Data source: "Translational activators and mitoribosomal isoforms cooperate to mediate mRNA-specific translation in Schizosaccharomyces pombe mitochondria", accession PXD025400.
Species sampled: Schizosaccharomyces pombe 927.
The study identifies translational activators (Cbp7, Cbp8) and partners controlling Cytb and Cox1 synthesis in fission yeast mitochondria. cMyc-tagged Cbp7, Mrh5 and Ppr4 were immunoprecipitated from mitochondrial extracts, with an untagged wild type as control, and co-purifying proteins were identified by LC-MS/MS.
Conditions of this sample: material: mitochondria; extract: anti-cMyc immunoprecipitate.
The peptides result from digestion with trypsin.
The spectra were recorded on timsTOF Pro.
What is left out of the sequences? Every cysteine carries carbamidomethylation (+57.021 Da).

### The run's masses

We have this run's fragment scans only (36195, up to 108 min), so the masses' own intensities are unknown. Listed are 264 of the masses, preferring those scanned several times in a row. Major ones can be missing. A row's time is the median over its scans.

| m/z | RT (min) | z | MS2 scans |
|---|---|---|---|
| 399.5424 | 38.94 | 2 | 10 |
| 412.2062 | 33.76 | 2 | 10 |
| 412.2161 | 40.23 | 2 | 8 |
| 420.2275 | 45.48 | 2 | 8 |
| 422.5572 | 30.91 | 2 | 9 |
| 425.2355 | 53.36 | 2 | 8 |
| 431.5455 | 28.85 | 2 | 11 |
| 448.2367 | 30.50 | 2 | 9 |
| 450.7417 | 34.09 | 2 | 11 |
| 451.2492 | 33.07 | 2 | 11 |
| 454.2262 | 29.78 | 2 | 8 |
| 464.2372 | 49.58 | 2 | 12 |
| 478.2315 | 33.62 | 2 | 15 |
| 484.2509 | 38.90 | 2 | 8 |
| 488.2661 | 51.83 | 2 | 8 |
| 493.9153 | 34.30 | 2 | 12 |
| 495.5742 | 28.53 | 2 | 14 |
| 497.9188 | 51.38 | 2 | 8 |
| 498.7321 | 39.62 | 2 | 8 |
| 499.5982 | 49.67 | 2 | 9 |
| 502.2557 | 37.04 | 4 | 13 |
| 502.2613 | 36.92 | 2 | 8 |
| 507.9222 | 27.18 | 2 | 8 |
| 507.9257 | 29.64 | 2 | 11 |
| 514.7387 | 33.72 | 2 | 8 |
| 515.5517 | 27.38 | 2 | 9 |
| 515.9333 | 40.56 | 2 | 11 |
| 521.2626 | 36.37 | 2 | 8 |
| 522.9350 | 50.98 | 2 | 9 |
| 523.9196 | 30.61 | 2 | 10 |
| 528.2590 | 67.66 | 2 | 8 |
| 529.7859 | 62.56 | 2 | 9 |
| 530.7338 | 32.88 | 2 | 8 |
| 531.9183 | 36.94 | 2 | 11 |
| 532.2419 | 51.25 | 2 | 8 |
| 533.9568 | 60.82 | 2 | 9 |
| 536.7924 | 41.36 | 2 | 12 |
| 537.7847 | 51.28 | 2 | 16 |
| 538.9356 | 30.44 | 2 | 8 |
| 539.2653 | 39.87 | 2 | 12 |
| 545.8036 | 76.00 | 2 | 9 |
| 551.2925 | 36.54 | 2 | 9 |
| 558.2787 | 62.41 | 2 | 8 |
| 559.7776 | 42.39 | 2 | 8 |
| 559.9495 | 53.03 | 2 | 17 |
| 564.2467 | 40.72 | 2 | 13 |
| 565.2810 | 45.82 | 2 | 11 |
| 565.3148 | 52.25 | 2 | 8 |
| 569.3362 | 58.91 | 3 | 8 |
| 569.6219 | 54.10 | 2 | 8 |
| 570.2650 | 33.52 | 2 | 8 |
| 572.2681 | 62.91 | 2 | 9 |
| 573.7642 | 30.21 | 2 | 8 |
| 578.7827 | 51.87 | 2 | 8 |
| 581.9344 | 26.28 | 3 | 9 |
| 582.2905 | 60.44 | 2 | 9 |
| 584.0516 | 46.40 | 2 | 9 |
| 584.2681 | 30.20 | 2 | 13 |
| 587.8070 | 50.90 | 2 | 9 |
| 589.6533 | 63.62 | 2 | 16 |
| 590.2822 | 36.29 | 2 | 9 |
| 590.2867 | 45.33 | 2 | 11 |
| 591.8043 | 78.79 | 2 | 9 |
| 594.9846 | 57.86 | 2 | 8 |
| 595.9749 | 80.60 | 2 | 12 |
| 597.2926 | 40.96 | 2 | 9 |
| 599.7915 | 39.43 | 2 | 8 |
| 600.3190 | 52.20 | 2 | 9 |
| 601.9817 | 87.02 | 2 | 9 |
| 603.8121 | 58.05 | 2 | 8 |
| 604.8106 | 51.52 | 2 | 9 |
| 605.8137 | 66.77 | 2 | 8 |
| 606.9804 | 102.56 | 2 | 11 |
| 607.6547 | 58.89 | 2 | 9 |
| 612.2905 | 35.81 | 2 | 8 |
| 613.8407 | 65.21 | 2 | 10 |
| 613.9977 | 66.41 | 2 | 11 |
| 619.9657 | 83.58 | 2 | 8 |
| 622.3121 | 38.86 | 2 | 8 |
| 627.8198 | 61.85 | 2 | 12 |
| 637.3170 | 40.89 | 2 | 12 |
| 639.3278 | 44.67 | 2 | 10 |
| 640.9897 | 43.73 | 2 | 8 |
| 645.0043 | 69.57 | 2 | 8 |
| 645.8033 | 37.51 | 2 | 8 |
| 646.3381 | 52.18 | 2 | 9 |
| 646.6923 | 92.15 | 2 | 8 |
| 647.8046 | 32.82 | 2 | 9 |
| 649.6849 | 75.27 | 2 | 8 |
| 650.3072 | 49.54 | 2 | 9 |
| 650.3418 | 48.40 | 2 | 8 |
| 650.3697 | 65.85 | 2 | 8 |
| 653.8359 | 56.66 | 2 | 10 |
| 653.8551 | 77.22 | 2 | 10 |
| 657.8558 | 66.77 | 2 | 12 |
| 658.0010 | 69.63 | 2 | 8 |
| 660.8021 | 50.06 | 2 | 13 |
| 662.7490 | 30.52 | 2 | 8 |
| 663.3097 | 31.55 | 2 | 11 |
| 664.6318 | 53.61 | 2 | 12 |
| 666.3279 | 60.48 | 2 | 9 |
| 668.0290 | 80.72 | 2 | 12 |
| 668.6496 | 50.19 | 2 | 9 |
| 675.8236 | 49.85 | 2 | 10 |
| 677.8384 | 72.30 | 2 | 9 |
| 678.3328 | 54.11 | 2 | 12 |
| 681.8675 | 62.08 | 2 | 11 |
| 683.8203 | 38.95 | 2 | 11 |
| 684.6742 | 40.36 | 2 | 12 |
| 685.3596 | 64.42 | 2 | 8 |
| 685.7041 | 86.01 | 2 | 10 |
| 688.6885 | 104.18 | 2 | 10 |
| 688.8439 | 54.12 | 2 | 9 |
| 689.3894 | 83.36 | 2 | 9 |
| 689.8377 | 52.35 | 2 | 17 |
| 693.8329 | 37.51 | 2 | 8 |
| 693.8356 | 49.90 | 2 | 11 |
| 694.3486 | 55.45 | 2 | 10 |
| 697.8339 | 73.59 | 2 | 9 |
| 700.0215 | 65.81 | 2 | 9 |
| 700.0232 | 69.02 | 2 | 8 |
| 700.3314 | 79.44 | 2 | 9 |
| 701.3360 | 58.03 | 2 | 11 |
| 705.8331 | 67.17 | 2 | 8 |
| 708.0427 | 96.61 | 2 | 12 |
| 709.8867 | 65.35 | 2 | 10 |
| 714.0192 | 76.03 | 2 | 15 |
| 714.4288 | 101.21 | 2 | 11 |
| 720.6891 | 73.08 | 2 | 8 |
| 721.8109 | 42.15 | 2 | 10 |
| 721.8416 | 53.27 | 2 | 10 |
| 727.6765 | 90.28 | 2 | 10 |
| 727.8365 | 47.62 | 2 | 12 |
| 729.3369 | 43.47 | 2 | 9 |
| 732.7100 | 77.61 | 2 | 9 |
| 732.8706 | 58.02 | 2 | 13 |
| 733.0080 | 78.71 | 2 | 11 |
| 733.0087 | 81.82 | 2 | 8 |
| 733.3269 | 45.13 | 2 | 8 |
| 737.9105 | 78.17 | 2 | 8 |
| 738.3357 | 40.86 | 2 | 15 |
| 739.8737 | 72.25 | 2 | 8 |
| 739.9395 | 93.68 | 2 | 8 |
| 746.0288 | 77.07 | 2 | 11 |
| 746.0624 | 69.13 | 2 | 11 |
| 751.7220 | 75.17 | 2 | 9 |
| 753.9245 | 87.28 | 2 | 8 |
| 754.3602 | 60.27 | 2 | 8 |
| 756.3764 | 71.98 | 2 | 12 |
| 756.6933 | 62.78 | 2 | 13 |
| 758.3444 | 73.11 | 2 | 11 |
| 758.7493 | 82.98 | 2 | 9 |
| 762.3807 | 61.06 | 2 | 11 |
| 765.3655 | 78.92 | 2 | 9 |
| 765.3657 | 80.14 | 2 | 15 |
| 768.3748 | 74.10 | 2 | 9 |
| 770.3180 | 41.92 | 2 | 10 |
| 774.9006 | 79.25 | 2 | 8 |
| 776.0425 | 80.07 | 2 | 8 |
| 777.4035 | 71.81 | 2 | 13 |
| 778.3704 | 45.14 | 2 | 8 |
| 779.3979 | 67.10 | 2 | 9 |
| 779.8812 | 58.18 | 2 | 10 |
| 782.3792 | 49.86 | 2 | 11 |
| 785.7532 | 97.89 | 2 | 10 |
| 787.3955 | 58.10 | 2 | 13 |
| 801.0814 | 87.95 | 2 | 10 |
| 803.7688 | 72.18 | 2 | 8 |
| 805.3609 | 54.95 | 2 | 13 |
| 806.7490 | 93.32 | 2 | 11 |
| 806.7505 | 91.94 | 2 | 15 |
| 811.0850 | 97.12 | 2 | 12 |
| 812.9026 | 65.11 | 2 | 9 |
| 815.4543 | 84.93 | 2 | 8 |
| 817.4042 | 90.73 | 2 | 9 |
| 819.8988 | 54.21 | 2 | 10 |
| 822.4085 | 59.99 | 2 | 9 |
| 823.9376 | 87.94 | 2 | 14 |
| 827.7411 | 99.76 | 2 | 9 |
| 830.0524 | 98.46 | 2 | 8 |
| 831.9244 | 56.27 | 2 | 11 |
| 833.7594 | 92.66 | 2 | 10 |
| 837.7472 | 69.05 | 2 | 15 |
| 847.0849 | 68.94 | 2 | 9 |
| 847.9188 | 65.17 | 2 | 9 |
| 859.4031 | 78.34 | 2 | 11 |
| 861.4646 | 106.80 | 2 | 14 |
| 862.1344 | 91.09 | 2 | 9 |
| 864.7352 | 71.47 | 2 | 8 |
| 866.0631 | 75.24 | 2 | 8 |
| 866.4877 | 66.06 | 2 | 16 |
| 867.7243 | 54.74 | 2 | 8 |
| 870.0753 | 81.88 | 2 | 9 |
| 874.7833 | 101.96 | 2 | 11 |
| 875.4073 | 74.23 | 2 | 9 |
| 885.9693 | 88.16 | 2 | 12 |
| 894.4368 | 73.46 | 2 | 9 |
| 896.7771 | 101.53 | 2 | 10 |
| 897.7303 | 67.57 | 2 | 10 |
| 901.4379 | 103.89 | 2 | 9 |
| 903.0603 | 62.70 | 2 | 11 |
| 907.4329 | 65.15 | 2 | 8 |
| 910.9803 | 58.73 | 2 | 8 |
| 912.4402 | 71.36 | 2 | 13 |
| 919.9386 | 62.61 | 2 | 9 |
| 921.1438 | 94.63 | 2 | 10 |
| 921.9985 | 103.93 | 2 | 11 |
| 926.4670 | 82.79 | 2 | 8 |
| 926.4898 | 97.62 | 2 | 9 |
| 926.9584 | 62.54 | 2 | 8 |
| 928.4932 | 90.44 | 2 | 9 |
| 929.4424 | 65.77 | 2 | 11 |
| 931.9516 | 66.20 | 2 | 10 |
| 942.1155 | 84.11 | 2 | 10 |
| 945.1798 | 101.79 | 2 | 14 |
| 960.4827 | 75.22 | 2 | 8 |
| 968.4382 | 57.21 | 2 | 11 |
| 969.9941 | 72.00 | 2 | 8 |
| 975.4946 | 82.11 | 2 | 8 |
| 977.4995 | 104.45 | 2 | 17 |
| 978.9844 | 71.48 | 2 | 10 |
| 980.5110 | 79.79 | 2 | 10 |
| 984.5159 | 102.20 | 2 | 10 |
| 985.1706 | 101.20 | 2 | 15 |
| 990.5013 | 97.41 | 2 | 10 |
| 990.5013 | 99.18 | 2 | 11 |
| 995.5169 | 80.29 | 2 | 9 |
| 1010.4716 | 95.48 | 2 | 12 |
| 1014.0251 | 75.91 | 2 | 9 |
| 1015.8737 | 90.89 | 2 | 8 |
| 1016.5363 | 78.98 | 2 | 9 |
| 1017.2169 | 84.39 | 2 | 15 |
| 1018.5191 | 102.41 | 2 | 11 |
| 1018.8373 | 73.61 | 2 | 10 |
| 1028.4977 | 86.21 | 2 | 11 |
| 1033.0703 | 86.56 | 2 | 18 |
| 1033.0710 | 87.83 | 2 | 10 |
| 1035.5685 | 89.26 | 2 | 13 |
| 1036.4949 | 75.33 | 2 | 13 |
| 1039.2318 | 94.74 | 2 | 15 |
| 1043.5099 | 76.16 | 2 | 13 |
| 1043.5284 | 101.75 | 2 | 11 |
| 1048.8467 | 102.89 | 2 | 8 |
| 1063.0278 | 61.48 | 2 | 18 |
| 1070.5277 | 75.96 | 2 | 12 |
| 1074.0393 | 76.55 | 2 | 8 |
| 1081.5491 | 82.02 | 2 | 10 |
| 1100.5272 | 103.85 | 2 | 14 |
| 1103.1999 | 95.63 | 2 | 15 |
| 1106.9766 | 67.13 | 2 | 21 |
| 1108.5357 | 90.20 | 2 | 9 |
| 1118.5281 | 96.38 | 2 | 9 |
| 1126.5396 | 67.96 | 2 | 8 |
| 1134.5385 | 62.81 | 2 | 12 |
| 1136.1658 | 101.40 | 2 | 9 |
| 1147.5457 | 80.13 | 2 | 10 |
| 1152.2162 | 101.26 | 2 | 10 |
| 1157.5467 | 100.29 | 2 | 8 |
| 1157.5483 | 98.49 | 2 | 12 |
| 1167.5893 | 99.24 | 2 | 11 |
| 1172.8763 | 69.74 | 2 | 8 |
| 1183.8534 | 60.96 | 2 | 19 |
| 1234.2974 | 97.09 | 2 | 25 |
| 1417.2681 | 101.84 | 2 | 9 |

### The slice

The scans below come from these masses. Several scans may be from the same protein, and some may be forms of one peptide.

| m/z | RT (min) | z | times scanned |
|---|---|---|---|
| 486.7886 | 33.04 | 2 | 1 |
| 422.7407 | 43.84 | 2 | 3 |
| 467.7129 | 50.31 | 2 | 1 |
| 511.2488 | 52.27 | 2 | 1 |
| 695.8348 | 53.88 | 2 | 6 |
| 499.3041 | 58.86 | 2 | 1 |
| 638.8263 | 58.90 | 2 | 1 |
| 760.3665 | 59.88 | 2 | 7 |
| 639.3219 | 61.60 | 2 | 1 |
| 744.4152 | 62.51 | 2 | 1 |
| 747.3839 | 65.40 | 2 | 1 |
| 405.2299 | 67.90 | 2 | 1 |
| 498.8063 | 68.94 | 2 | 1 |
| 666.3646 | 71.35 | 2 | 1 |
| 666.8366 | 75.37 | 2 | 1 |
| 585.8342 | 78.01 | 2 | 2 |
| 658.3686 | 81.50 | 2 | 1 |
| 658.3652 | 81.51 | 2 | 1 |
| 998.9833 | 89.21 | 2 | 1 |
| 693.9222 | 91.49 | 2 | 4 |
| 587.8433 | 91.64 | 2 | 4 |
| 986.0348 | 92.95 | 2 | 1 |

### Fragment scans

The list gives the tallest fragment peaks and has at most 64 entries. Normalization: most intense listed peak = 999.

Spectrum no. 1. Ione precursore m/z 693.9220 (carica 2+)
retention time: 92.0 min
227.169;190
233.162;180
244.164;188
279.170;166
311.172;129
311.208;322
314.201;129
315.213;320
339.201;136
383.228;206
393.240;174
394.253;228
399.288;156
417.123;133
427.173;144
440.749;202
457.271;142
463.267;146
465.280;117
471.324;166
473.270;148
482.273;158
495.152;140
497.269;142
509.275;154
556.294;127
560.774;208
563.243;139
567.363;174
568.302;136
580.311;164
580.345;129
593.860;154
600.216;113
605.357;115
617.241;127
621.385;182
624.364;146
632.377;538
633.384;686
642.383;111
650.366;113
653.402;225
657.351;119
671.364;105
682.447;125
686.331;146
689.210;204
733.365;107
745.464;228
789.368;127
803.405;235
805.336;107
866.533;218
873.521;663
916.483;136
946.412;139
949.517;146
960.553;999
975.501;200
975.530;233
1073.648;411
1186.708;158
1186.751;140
Peptide candidates:
- SIILSQLPAAVFK, very strong, 99%
Source protein: MICOS complex subunit mic60 (mic60, O59725)
Peak annotations: 632.38 y6; 745.46 y7; 873.52 y8; 960.55 y9; 1073.65 y10; 1186.71 y11; 593.86 y11++; 642.38 b6; 624.36 b6-H2O; 339.20 internal-QLP

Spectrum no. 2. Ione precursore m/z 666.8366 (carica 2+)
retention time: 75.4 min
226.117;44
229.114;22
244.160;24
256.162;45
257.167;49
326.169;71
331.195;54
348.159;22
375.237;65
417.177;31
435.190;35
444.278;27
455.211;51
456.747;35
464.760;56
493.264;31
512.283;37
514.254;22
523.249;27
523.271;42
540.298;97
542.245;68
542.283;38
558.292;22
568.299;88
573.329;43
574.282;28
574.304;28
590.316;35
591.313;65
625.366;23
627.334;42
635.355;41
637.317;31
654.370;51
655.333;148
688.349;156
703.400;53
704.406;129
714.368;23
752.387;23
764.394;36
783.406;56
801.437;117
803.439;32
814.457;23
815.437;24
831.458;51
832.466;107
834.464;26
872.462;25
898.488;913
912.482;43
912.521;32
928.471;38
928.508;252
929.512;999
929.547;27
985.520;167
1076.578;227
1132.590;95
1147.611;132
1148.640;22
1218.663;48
Peptide candidates:
- AEFSPLDELSPK, very strong, 99%
Source protein: Uncharacterized protein C553.06 (SPCC553.06, O74943)
Peak annotations: 331.20 y3; 444.28 y4; 573.33 y5; 688.35 y6; 801.44 y7; 898.49 y8; 985.52 y9; 493.26 y9++; 1132.59 y10; 348.16 b3; 435.19 b4; 558.29 y10-NH3++; 417.18 b4-H2O; 326.17 internal-PLD; 455.21 internal-PLDE; 568.30 internal-PLDEL; 655.33 internal-PLDELS
Further peaks fit a co-eluting peptide: LAAFPQLNSLEK [z=2] - 590.32 y5; 703.40 y6; 831.46 y7; 928.51 y8

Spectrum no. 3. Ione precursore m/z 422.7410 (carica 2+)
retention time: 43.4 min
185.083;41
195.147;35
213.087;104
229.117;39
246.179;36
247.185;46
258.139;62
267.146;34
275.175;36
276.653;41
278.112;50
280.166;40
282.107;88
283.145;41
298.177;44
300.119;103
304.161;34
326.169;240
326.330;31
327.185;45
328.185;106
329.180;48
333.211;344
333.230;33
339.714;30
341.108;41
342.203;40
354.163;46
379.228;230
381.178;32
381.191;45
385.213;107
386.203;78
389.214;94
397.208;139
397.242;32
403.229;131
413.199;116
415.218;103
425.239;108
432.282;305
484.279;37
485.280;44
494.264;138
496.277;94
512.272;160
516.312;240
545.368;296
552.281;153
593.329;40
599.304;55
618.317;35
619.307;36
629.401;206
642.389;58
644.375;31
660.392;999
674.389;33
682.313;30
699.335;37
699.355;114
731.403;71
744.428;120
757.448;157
Peptide candidates:
- SPDIVSVK, very strong, 99%
Source protein: MICOS complex subunit mic60 (mic60, O59725)
Peak annotations: 246.18 y2; 333.21 y3; 432.28 y4; 545.37 y5; 660.39 y6; 757.45 y7; 379.23 y7++; 300.12 b3; 413.20 b4; 512.27 b5; 599.30 b6; 642.39 y6-H2O; 282.11 b3-H2O; 494.26 b5-H2O; 484.28 a5; 213.09 internal-PD; 229.12 internal-DI; 326.17 internal-PDI; 328.19 internal-DIV; 415.22 internal-DIVS; 425.24 internal-PDIV

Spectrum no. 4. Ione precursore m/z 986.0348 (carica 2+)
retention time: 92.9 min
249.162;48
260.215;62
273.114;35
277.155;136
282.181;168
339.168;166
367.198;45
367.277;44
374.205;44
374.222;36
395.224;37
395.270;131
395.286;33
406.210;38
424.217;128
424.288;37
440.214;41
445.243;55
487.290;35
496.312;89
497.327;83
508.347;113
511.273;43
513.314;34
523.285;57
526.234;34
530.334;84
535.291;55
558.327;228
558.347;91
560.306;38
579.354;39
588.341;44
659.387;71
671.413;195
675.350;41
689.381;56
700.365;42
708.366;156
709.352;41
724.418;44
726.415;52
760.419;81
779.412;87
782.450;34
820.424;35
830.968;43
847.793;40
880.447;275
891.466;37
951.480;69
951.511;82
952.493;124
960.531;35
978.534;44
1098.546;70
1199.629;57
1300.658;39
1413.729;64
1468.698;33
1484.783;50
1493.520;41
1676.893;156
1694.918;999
Peptide candidates:
- LYPIALTTFATANAVGYGK, very strong, 99%
Source protein: Altered inheritance of mitochondria protein 19 homolog (aim19, Q9UUF4)
Peak annotations: 367.20 y3; 424.22 y4; 523.29 y5; 708.37 y7; 779.41 y8; 880.45 y9; 951.48 y10; 1098.55 y11; 1199.63 y12; 1300.66 y13; 1413.73 y14; 1484.78 y15; 1694.92 y17; 277.16 b2; 374.21 b3; 487.29 b4; 558.33 b5; 671.41 b6; 406.21 y4-H2O; 1676.89 y17-H2O; 249.16 a2; 530.33 a5; 282.18 internal-PIA; 445.24 internal-YPIA; 496.31 internal-PIALT

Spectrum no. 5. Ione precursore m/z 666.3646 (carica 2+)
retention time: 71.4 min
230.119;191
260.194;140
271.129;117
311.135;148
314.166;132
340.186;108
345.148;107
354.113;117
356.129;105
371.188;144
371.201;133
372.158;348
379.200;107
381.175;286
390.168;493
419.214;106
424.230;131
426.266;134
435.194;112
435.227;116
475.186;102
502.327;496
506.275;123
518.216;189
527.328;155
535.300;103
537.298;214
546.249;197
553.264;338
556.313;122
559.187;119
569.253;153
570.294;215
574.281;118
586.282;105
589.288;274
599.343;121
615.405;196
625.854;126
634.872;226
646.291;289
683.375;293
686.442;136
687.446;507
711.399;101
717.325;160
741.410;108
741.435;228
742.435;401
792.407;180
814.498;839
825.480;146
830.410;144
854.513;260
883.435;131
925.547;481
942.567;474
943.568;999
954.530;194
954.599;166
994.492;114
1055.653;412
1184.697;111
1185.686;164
Peptide candidates:
- M[+15.9949]ELQQAIEIIK, very strong, 99%
Source protein: MICOS complex subunit mic60 (mic60, O59725)
Peak annotations: 260.19 y2; 502.33 y4; 615.41 y5; 686.44 y6; 814.50 y7; 942.57 y8; 1055.65 y9; 1184.70 y10; 390.17 b3; 646.29 b5; 717.33 b6; 830.41 b7; 925.55 y8-NH3; 372.16 b3-H2O

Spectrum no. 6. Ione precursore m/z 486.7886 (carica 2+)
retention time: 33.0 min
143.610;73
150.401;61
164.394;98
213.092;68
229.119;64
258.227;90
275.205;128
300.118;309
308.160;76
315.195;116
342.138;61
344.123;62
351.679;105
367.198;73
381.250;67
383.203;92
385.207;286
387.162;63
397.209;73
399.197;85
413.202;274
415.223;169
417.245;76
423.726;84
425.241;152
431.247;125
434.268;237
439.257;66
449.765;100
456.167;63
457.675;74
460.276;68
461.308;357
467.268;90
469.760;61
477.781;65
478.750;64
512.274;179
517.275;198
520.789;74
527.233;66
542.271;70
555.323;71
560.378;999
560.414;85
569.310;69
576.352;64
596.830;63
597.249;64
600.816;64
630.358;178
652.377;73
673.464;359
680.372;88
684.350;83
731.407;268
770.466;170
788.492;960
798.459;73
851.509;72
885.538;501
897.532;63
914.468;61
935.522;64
Compared with scan 3, this peptide measures about 128.10 Da heavier. Recurring here: that scan's b3, b4 and b5. Moved by the same mass: that scan's y3 to 461.31 (y4 here), y4 to 560.38 (y5 here), y5 to 673.46 (y6 here), y6 to 788.49 (y7 here), y7 to 885.54 (y8 here).
Peptide candidates:
- SPDIVSVKK, very strong, 99%
Source protein: MICOS complex subunit mic60 (mic60, O59725)
Peak annotations: 275.21 y2; 461.31 y4; 560.38 y5; 673.46 y6; 788.49 y7; 885.54 y8; 300.12 b3; 413.20 b4; 512.27 b5; 770.47 y7-H2O; 434.27 y8-H2O++; 680.37 b7-H2O; 385.21 a4; 477.78 parent-H2O++; 229.12 internal-DI; 425.24 internal-PDIV

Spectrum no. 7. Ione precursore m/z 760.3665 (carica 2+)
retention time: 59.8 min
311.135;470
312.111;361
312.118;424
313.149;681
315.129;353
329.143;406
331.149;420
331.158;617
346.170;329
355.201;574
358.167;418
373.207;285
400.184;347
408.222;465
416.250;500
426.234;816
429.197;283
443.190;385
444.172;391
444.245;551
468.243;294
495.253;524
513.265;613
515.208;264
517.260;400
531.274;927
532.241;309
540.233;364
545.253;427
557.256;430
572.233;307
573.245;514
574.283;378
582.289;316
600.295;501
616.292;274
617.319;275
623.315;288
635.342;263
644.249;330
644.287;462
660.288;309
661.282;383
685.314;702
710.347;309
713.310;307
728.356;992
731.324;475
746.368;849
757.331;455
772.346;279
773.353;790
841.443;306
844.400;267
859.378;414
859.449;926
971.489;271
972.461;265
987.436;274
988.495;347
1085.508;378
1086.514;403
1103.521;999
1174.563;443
Peptide candidates:
- ASATLSSQLEDAQQA, very strong, 99%
Source protein: MICOS complex subunit mic60 (mic60, O59725)
Peak annotations: 346.17 y3; 532.24 y5; 661.28 y6; 331.16 b4; 444.25 b5; 531.27 b6; 746.37 b8; 859.45 b9; 988.50 b10; 1103.52 b11; 1174.56 b12; 329.14 y3-NH3; 400.18 y4-NH3; 515.21 y5-NH3; 644.25 y6-NH3; 757.33 y7-NH3; 313.15 b4-H2O; 426.23 b5-H2O; 513.27 b6-H2O; 600.30 b7-H2O; 728.36 b8-H2O; 841.44 b9-H2O; 1085.51 b11-H2O; 1086.51 b11-NH3; 416.25 a5; 315.13 internal-DAQ; 373.21 internal-SATL; 429.20 internal-LEDA; 443.19 internal-DAQQ; 444.17 internal-EDAQ

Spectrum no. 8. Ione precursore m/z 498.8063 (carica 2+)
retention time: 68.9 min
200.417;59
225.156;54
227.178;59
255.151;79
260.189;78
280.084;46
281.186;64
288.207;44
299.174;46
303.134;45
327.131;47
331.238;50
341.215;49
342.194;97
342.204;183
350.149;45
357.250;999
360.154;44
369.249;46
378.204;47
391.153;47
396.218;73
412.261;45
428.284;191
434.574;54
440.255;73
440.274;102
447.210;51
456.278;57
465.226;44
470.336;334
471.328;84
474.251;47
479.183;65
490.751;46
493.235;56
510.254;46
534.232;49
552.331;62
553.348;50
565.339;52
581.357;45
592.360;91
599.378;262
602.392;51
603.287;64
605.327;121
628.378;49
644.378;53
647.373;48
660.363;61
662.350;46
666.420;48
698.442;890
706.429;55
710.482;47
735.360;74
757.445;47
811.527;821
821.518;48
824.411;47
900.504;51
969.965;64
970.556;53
Peptide candidates:
- GQLVELPLK, very strong, 99%
Source protein: Phospholipase D1 (pld1, Q09706)
Peak annotations: 357.25 y3; 470.34 y4; 599.38 y5; 698.44 y6; 811.53 y7; 299.17 b3; 581.36 y5-H2O; 341.22 y6-NH3++; 510.25 b5-NH3; 342.20 internal-LVE

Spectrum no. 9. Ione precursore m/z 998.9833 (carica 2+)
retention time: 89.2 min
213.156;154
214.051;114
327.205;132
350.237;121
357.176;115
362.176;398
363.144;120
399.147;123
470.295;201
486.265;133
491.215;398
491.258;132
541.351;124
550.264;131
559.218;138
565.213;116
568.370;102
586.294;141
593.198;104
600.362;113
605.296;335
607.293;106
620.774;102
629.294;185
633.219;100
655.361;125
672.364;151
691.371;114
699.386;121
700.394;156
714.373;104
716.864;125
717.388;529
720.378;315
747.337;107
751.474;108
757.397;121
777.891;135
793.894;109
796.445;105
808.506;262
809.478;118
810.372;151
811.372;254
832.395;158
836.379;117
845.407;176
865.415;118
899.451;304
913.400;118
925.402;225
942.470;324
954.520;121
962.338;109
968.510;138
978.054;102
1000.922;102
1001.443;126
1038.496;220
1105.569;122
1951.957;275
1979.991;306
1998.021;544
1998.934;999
Peptide candidates:
- TM[+15.9949]LELLNQLDGFDTSQR, strong, 90%
Source protein: 26S proteasome regulatory subunit 4 homolog (mts2, P36612)
Peak annotations: 491.26 y4; 810.37 y7; 925.40 y8; 1038.50 y9; 362.18 b3; 491.22 b4; 717.39 b6; 586.29 b5-H2O; 699.39 b6-H2O; 942.47 b8-NH3; 357.18 internal-QLD

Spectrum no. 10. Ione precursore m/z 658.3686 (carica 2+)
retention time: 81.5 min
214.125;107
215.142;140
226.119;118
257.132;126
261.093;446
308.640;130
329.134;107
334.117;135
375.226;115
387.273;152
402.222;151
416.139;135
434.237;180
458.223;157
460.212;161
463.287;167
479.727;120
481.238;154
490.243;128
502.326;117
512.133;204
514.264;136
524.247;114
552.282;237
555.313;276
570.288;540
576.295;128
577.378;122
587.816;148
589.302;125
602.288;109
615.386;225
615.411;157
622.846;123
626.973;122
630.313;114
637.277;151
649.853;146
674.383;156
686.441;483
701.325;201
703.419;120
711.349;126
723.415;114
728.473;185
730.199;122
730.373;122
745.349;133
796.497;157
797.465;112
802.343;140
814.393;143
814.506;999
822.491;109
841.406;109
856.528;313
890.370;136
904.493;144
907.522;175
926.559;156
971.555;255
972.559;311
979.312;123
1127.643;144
Relative to scan 5, this peptide measures about 15.99 Da lighter. Shared peaks include that scan's y4, y5, y6 and y7. Moved by the same mass: that scan's b6 to 701.33.
Peptide candidates:
- MELQQAIEIIK, very strong, 99%
Source protein: MICOS complex subunit mic60 (mic60, O59725)
Peak annotations: 502.33 y4; 615.41 y5; 686.44 y6; 814.51 y7; 261.09 b2; 701.33 b6; 796.50 y7-H2O; 649.85 parent-NH3++

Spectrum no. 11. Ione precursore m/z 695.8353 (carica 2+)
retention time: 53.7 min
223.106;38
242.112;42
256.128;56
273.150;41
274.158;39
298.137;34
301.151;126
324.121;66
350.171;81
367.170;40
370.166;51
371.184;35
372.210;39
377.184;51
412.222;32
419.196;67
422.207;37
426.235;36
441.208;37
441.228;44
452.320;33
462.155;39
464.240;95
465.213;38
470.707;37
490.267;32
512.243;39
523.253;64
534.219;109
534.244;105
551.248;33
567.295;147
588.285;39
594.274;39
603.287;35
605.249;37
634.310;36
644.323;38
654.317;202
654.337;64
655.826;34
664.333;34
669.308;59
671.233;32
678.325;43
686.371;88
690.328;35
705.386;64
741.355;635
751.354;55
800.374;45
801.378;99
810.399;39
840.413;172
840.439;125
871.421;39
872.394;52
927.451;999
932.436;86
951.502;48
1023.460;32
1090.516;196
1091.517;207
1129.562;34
Peptide candidates:
- SNVYSVSSSSFAR, very strong, 99%
Source protein: Uncharacterized protein C553.06 (SPCC553.06, O74943)
Peak annotations: 567.30 y5; 654.32 y6; 741.36 y7; 371.18 y7++; 840.41 y8; 927.45 y9; 1090.52 y10; 301.15 b3; 551.25 b5; 534.22 b5-NH3; 523.25 a5; 350.17 internal-VYS; 377.18 internal-NVY; 1091.52 y10 13C

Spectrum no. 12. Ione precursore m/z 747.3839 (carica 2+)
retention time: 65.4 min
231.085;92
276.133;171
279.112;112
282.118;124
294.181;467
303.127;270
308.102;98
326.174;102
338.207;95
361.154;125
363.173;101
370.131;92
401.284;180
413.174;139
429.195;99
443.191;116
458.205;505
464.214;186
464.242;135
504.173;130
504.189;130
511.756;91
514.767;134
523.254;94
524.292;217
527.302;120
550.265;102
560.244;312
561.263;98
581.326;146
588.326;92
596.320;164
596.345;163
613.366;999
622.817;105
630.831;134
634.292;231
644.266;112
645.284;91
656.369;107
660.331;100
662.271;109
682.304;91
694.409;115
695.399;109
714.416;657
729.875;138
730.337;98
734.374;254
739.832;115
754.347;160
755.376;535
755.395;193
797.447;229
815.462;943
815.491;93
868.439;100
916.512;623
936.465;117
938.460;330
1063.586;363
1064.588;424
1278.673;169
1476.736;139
Peptide candidates:
- SQSQFTTTPDILR, very strong, 99%
Source protein: Phospholipase D1 (pld1, Q09706)
Peak annotations: 401.28 y3; 613.37 y5; 714.42 y6; 815.46 y7; 916.51 y8; 1063.59 y9; 596.32 y10++; 1278.67 y11; 303.13 b3; 596.35 y5-NH3; 797.45 y7-H2O; 630.83 y11-H2O++; 413.17 b4-H2O; 560.24 b5-H2O; 662.27 b6-NH3; 276.13 internal-QF; 464.21 internal-SQFT; 1064.59 y9 13C

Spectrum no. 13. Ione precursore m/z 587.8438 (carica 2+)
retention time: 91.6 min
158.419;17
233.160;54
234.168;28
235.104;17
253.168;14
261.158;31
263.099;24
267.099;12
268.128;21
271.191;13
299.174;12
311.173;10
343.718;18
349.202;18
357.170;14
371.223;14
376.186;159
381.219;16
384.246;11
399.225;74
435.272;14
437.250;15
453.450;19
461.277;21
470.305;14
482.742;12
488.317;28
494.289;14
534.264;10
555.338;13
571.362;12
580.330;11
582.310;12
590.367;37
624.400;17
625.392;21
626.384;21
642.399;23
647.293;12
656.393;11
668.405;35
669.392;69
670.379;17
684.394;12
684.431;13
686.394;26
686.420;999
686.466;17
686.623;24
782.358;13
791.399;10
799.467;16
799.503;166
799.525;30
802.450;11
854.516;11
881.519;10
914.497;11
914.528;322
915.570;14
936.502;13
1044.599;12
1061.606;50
Peptide candidates:
- LFDIPTSLLR, very strong, 99%
Source protein: Uncharacterized protein C553.06 (SPCC553.06, O74943)
Peak annotations: 488.32 y4; 686.42 y6; 343.72 y6++; 799.50 y7; 914.53 y8; 1061.61 y9; 261.16 b2; 376.19 b3; 470.31 y4-H2O; 571.36 y5-H2O; 668.41 y6-H2O; 669.39 y6-NH3; 399.23 internal-IPTS

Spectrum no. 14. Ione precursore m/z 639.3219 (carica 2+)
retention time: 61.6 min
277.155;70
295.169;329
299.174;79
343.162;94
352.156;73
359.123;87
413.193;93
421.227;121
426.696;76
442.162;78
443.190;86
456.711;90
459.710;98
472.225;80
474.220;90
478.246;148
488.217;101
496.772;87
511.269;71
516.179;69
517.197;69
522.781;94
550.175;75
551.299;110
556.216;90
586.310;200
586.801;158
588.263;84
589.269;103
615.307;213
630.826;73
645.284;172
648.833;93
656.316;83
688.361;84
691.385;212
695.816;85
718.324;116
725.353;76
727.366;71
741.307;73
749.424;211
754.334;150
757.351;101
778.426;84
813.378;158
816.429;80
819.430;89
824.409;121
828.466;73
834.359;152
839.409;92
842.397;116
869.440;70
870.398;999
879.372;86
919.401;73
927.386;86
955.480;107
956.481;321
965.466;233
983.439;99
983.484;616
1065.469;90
Peptide candidates:
- TKDEGGPAGGLYI, very strong, 99%
Source protein: 26S proteasome regulatory subunit 4 homolog (mts2, P36612)
Peak annotations: 295.17 y2; 474.22 b4; 588.26 b6; 343.16 b7++; 813.38 b9; 870.40 b10; 983.48 b11; 277.16 y2-H2O; 426.70 b10-H2O++; 965.47 b11-H2O; 842.40 a10; 299.17 internal-AGGL; 359.12 internal-DEGG

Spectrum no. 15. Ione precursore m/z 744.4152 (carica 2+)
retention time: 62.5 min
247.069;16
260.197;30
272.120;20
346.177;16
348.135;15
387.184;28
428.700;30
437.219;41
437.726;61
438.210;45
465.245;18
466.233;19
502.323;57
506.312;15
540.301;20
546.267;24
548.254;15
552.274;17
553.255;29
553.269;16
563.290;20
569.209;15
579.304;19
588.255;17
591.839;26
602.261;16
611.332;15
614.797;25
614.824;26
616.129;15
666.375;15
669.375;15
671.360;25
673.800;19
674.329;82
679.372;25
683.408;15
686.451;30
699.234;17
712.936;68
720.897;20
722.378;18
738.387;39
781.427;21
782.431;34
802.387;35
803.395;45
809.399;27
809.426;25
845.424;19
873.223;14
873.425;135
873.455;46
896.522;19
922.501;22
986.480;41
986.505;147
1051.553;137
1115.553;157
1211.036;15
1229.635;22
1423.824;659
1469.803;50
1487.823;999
Compared with scan 5, the neutral mass is about 156.10 Da heavier. The peaks in common include that scan's y2, y4 and y6. Shifted by that mass: that scan's b3 to 546.27 (b4 here), b5 to 802.39 (b6 here), b6 to 873.43 (b7 here), b7 to 986.51 (b8 here).
Peptide candidates:
- RM[+15.9949]ELQQAIEIIK, very strong, 99%
Source protein: MICOS complex subunit mic60 (mic60, O59725)
Peak annotations: 260.20 y2; 502.32 y4; 686.45 y6; 666.38 y11++; 546.27 b4; 674.33 b5; 802.39 b6; 873.43 b7; 437.22 b7++; 986.51 b8; 1115.55 b9; 614.82 b10++; 671.36 b11++; 738.39 b6-CH4SO; 809.43 b7-CH4SO; 428.70 b7-NH3++; 1051.55 b9-CH4SO; 845.42 a7; 1487.82 parent

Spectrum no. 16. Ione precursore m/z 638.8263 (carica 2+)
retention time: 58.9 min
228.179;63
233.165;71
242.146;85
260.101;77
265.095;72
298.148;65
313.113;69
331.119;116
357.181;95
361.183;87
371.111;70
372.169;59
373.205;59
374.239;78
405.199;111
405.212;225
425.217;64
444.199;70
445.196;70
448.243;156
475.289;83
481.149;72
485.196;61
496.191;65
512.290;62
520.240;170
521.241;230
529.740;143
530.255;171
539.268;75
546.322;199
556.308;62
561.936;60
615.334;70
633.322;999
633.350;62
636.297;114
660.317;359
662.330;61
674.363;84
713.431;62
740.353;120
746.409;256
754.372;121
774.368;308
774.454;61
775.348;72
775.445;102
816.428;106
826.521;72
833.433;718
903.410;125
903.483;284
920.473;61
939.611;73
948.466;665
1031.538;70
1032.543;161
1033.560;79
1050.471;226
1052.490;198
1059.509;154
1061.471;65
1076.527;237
Peptide candidates:
- ILFENPDEATK, strong, 90%
Source protein: 26S proteasome regulatory subunit 4 homolog (mts2, P36612)
Peak annotations: 448.24 y4; 660.32 y6; 774.37 y7; 903.41 y8; 1050.47 y9; 374.24 b3

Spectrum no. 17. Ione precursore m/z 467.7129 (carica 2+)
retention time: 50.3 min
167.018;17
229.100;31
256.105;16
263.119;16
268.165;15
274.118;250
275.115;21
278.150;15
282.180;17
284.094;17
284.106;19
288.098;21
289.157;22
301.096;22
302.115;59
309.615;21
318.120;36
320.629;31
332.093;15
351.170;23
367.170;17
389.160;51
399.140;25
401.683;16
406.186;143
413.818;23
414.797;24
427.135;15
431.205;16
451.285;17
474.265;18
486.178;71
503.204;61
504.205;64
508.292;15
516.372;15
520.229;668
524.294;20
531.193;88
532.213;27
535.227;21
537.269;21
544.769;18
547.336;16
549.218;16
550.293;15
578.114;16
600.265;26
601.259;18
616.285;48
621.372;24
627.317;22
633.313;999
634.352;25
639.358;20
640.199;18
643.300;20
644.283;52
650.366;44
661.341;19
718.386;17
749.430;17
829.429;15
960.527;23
Peptide candidates:
- DWINACR, very strong, 98%
Source protein: MICOS complex subunit mic60 (mic60, O59725)
Peak annotations: 406.19 y3; 520.23 y4; 633.31 y5; 302.12 b2; 318.12 y2-NH3; 389.16 y3-NH3; 503.20 y4-NH3; 616.29 y5-NH3; 401.68 y6-NH3++; 284.11 b2-H2O; 274.12 a2

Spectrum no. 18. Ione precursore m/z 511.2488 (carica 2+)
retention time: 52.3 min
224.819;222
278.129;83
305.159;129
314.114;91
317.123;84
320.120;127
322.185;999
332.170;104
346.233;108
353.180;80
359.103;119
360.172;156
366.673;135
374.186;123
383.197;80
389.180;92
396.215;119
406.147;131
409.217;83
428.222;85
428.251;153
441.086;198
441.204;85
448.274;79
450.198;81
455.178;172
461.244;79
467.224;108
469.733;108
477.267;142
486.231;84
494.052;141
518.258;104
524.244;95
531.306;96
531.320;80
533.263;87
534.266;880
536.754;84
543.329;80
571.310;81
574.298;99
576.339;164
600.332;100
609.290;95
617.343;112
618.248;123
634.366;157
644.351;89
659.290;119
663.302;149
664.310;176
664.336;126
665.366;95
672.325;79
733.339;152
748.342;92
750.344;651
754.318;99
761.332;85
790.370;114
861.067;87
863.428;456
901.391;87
Peptide candidates:
- SALSEPDFR, very strong, 99%
Source protein: Probable tRNA-splicing endonuclease subunit sen54 (sen54, O74908)
Peak annotations: 322.19 y2; 534.27 y4; 663.30 y5; 750.34 y6; 863.43 y7; 305.16 y2-NH3; 366.67 y6-H2O++

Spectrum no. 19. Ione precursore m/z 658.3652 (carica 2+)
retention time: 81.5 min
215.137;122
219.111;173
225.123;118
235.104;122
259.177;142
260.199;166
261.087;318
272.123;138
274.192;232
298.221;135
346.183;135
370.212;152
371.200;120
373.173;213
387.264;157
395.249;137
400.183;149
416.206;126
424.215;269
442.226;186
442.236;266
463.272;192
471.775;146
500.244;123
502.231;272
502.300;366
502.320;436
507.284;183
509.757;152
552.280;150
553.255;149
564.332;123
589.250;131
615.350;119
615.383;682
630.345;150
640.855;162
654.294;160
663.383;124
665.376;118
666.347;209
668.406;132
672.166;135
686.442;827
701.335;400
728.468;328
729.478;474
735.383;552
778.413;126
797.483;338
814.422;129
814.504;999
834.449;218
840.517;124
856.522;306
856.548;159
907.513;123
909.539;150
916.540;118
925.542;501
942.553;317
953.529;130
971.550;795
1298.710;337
Same precursor as scan 10 and at about the same time. The peaks in common include that scan's b2, b6, y4, y6 and y7.
Peptide candidates:
- MELQQAIEIIK, very strong, 99%
Source protein: MICOS complex subunit mic60 (mic60, O59725)
Peak annotations: 260.20 y2; 502.32 y4; 686.44 y6; 814.50 y7; 942.55 y8; 261.09 b2; 502.23 b4; 701.34 b6; 814.42 b7; 797.48 y7-NH3; 925.54 y8-NH3; 463.27 y8-NH3++; 346.18 a3; 442.23 internal-QAIE

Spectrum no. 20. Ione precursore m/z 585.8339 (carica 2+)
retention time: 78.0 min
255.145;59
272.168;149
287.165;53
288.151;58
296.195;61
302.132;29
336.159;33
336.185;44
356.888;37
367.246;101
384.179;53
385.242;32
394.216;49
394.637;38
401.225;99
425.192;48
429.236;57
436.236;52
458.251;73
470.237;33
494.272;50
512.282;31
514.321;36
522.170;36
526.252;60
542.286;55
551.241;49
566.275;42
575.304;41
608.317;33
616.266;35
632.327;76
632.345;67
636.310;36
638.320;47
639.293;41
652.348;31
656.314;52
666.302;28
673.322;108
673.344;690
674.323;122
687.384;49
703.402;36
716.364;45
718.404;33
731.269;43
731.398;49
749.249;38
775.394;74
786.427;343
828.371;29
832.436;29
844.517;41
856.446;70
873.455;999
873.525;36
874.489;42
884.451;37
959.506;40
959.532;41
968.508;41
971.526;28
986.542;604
Peptide candidates:
- ALLSLSQWPR, very strong, 99%
Source protein: MICOS complex subunit mic60 (mic60, O59725)
Peak annotations: 272.17 y2; 458.25 y3; 673.34 y5; 786.43 y6; 873.46 y7; 986.54 y8; 385.24 b4; 255.15 y2-NH3; 656.31 y5-NH3

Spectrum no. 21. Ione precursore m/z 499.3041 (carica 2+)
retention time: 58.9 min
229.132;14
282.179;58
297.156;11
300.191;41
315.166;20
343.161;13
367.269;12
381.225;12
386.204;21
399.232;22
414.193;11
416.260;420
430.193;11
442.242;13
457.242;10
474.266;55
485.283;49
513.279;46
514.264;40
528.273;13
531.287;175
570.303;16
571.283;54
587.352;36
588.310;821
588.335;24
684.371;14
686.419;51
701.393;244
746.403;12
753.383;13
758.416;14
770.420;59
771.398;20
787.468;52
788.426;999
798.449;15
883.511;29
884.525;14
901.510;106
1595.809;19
Peptide candidates:
- LPTVIPTTR, strong, 90%
Source protein: 26S proteasome regulatory subunit 4 homolog (mts2, P36612)
Peak annotations: 474.27 y4; 587.35 y5; 686.42 y6; 787.47 y7; 884.53 y8; 457.24 y4-NH3

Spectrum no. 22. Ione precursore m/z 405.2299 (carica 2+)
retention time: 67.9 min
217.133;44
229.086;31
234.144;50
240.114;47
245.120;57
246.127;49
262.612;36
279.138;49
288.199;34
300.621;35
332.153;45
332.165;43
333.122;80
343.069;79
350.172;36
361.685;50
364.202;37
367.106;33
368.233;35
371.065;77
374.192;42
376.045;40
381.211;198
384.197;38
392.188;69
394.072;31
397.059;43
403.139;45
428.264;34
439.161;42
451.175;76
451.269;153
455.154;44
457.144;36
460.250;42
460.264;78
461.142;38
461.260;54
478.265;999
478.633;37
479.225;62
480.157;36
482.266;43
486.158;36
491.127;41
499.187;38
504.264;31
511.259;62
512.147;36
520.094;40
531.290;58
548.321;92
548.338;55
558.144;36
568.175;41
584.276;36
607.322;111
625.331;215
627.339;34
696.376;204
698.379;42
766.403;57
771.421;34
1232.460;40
Peptide candidates:
- LAFPFSK, very strong, 99%
Source protein: Probable tRNA-splicing endonuclease subunit sen54 (sen54, O74908)
Peak annotations: 234.14 y2; 381.21 y3; 478.27 y4; 625.33 y5; 696.38 y6; 460.25 y4-H2O; 607.32 y5-H2O; 479.23 internal-FPFS

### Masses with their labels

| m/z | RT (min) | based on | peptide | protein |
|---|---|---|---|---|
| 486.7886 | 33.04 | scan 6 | SPDIVSVKK | mic60 |
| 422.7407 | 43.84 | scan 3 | SPDIVSVK | mic60 |
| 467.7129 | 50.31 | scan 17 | DWINACR | mic60 |
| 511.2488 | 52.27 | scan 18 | SALSEPDFR | sen54 |
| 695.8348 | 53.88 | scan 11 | SNVYSVSSSSFAR | SPCC553.06 |
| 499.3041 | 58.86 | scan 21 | LPTVIPTTR | mts2 |
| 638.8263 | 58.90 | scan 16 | ILFENPDEATK | mts2 |
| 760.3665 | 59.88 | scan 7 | ASATLSSQLEDAQQA | mic60 |
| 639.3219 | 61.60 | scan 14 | TKDEGGPAGGLYI | mts2 |
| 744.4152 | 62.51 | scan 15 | RM[+15.9949]ELQQAIEIIK | mic60 |
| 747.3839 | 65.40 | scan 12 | SQSQFTTTPDILR | pld1 |
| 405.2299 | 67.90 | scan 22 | LAFPFSK | sen54 |
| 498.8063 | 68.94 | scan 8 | GQLVELPLK | pld1 |
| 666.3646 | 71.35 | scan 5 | M[+15.9949]ELQQAIEIIK | mic60 |
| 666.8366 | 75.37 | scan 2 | AEFSPLDELSPK | SPCC553.06 |
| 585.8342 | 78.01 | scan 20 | ALLSLSQWPR | mic60 |
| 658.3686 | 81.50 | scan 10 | MELQQAIEIIK | mic60 |
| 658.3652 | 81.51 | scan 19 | MELQQAIEIIK | mic60 |
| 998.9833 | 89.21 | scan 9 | TM[+15.9949]LELLNQLDGFDTSQR | mts2 |
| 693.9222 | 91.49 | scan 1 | SIILSQLPAAVFK | mic60 |
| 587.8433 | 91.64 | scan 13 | LFDIPTSLLR | SPCC553.06 |
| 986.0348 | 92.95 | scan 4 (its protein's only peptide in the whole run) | LYPIALTTFATANAVGYGK | aim19 (rests on one peptide) |

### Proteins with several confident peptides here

- Scans 1, 3, 5, 6, 7, 10, 15, 17, 19 and 20: 8 peptides of MICOS complex subunit mic60 (mic60, O59725). These scans cover residues 461-482, 502-511, 516-522 and 524-550 of its 550 residues.
- Scans 2, 11 and 13: 3 peptides of Uncharacterized protein C553.06 (SPCC553.06, O74943). These scans cover residues 112-121, 160-171 and 215-227 of its 271 residues.
- Scans 8 and 12: 2 peptides of Phospholipase D1 (pld1, Q09706). These scans cover residues 1067-1079 and 1336-1344 of its 1369 residues.
- Scans 9, 14, 16 and 21: 4 peptides of 26S proteasome regulatory subunit 4 homolog (mts2, P36612). These scans cover residues 56-64, 314-330, 358-368 and 436-448 of its 448 residues.
- Scans 18 and 22: 2 peptides of Probable tRNA-splicing endonuclease subunit sen54 (sen54, O74908). These scans cover residues 220-226 and 285-293 of its 384 residues.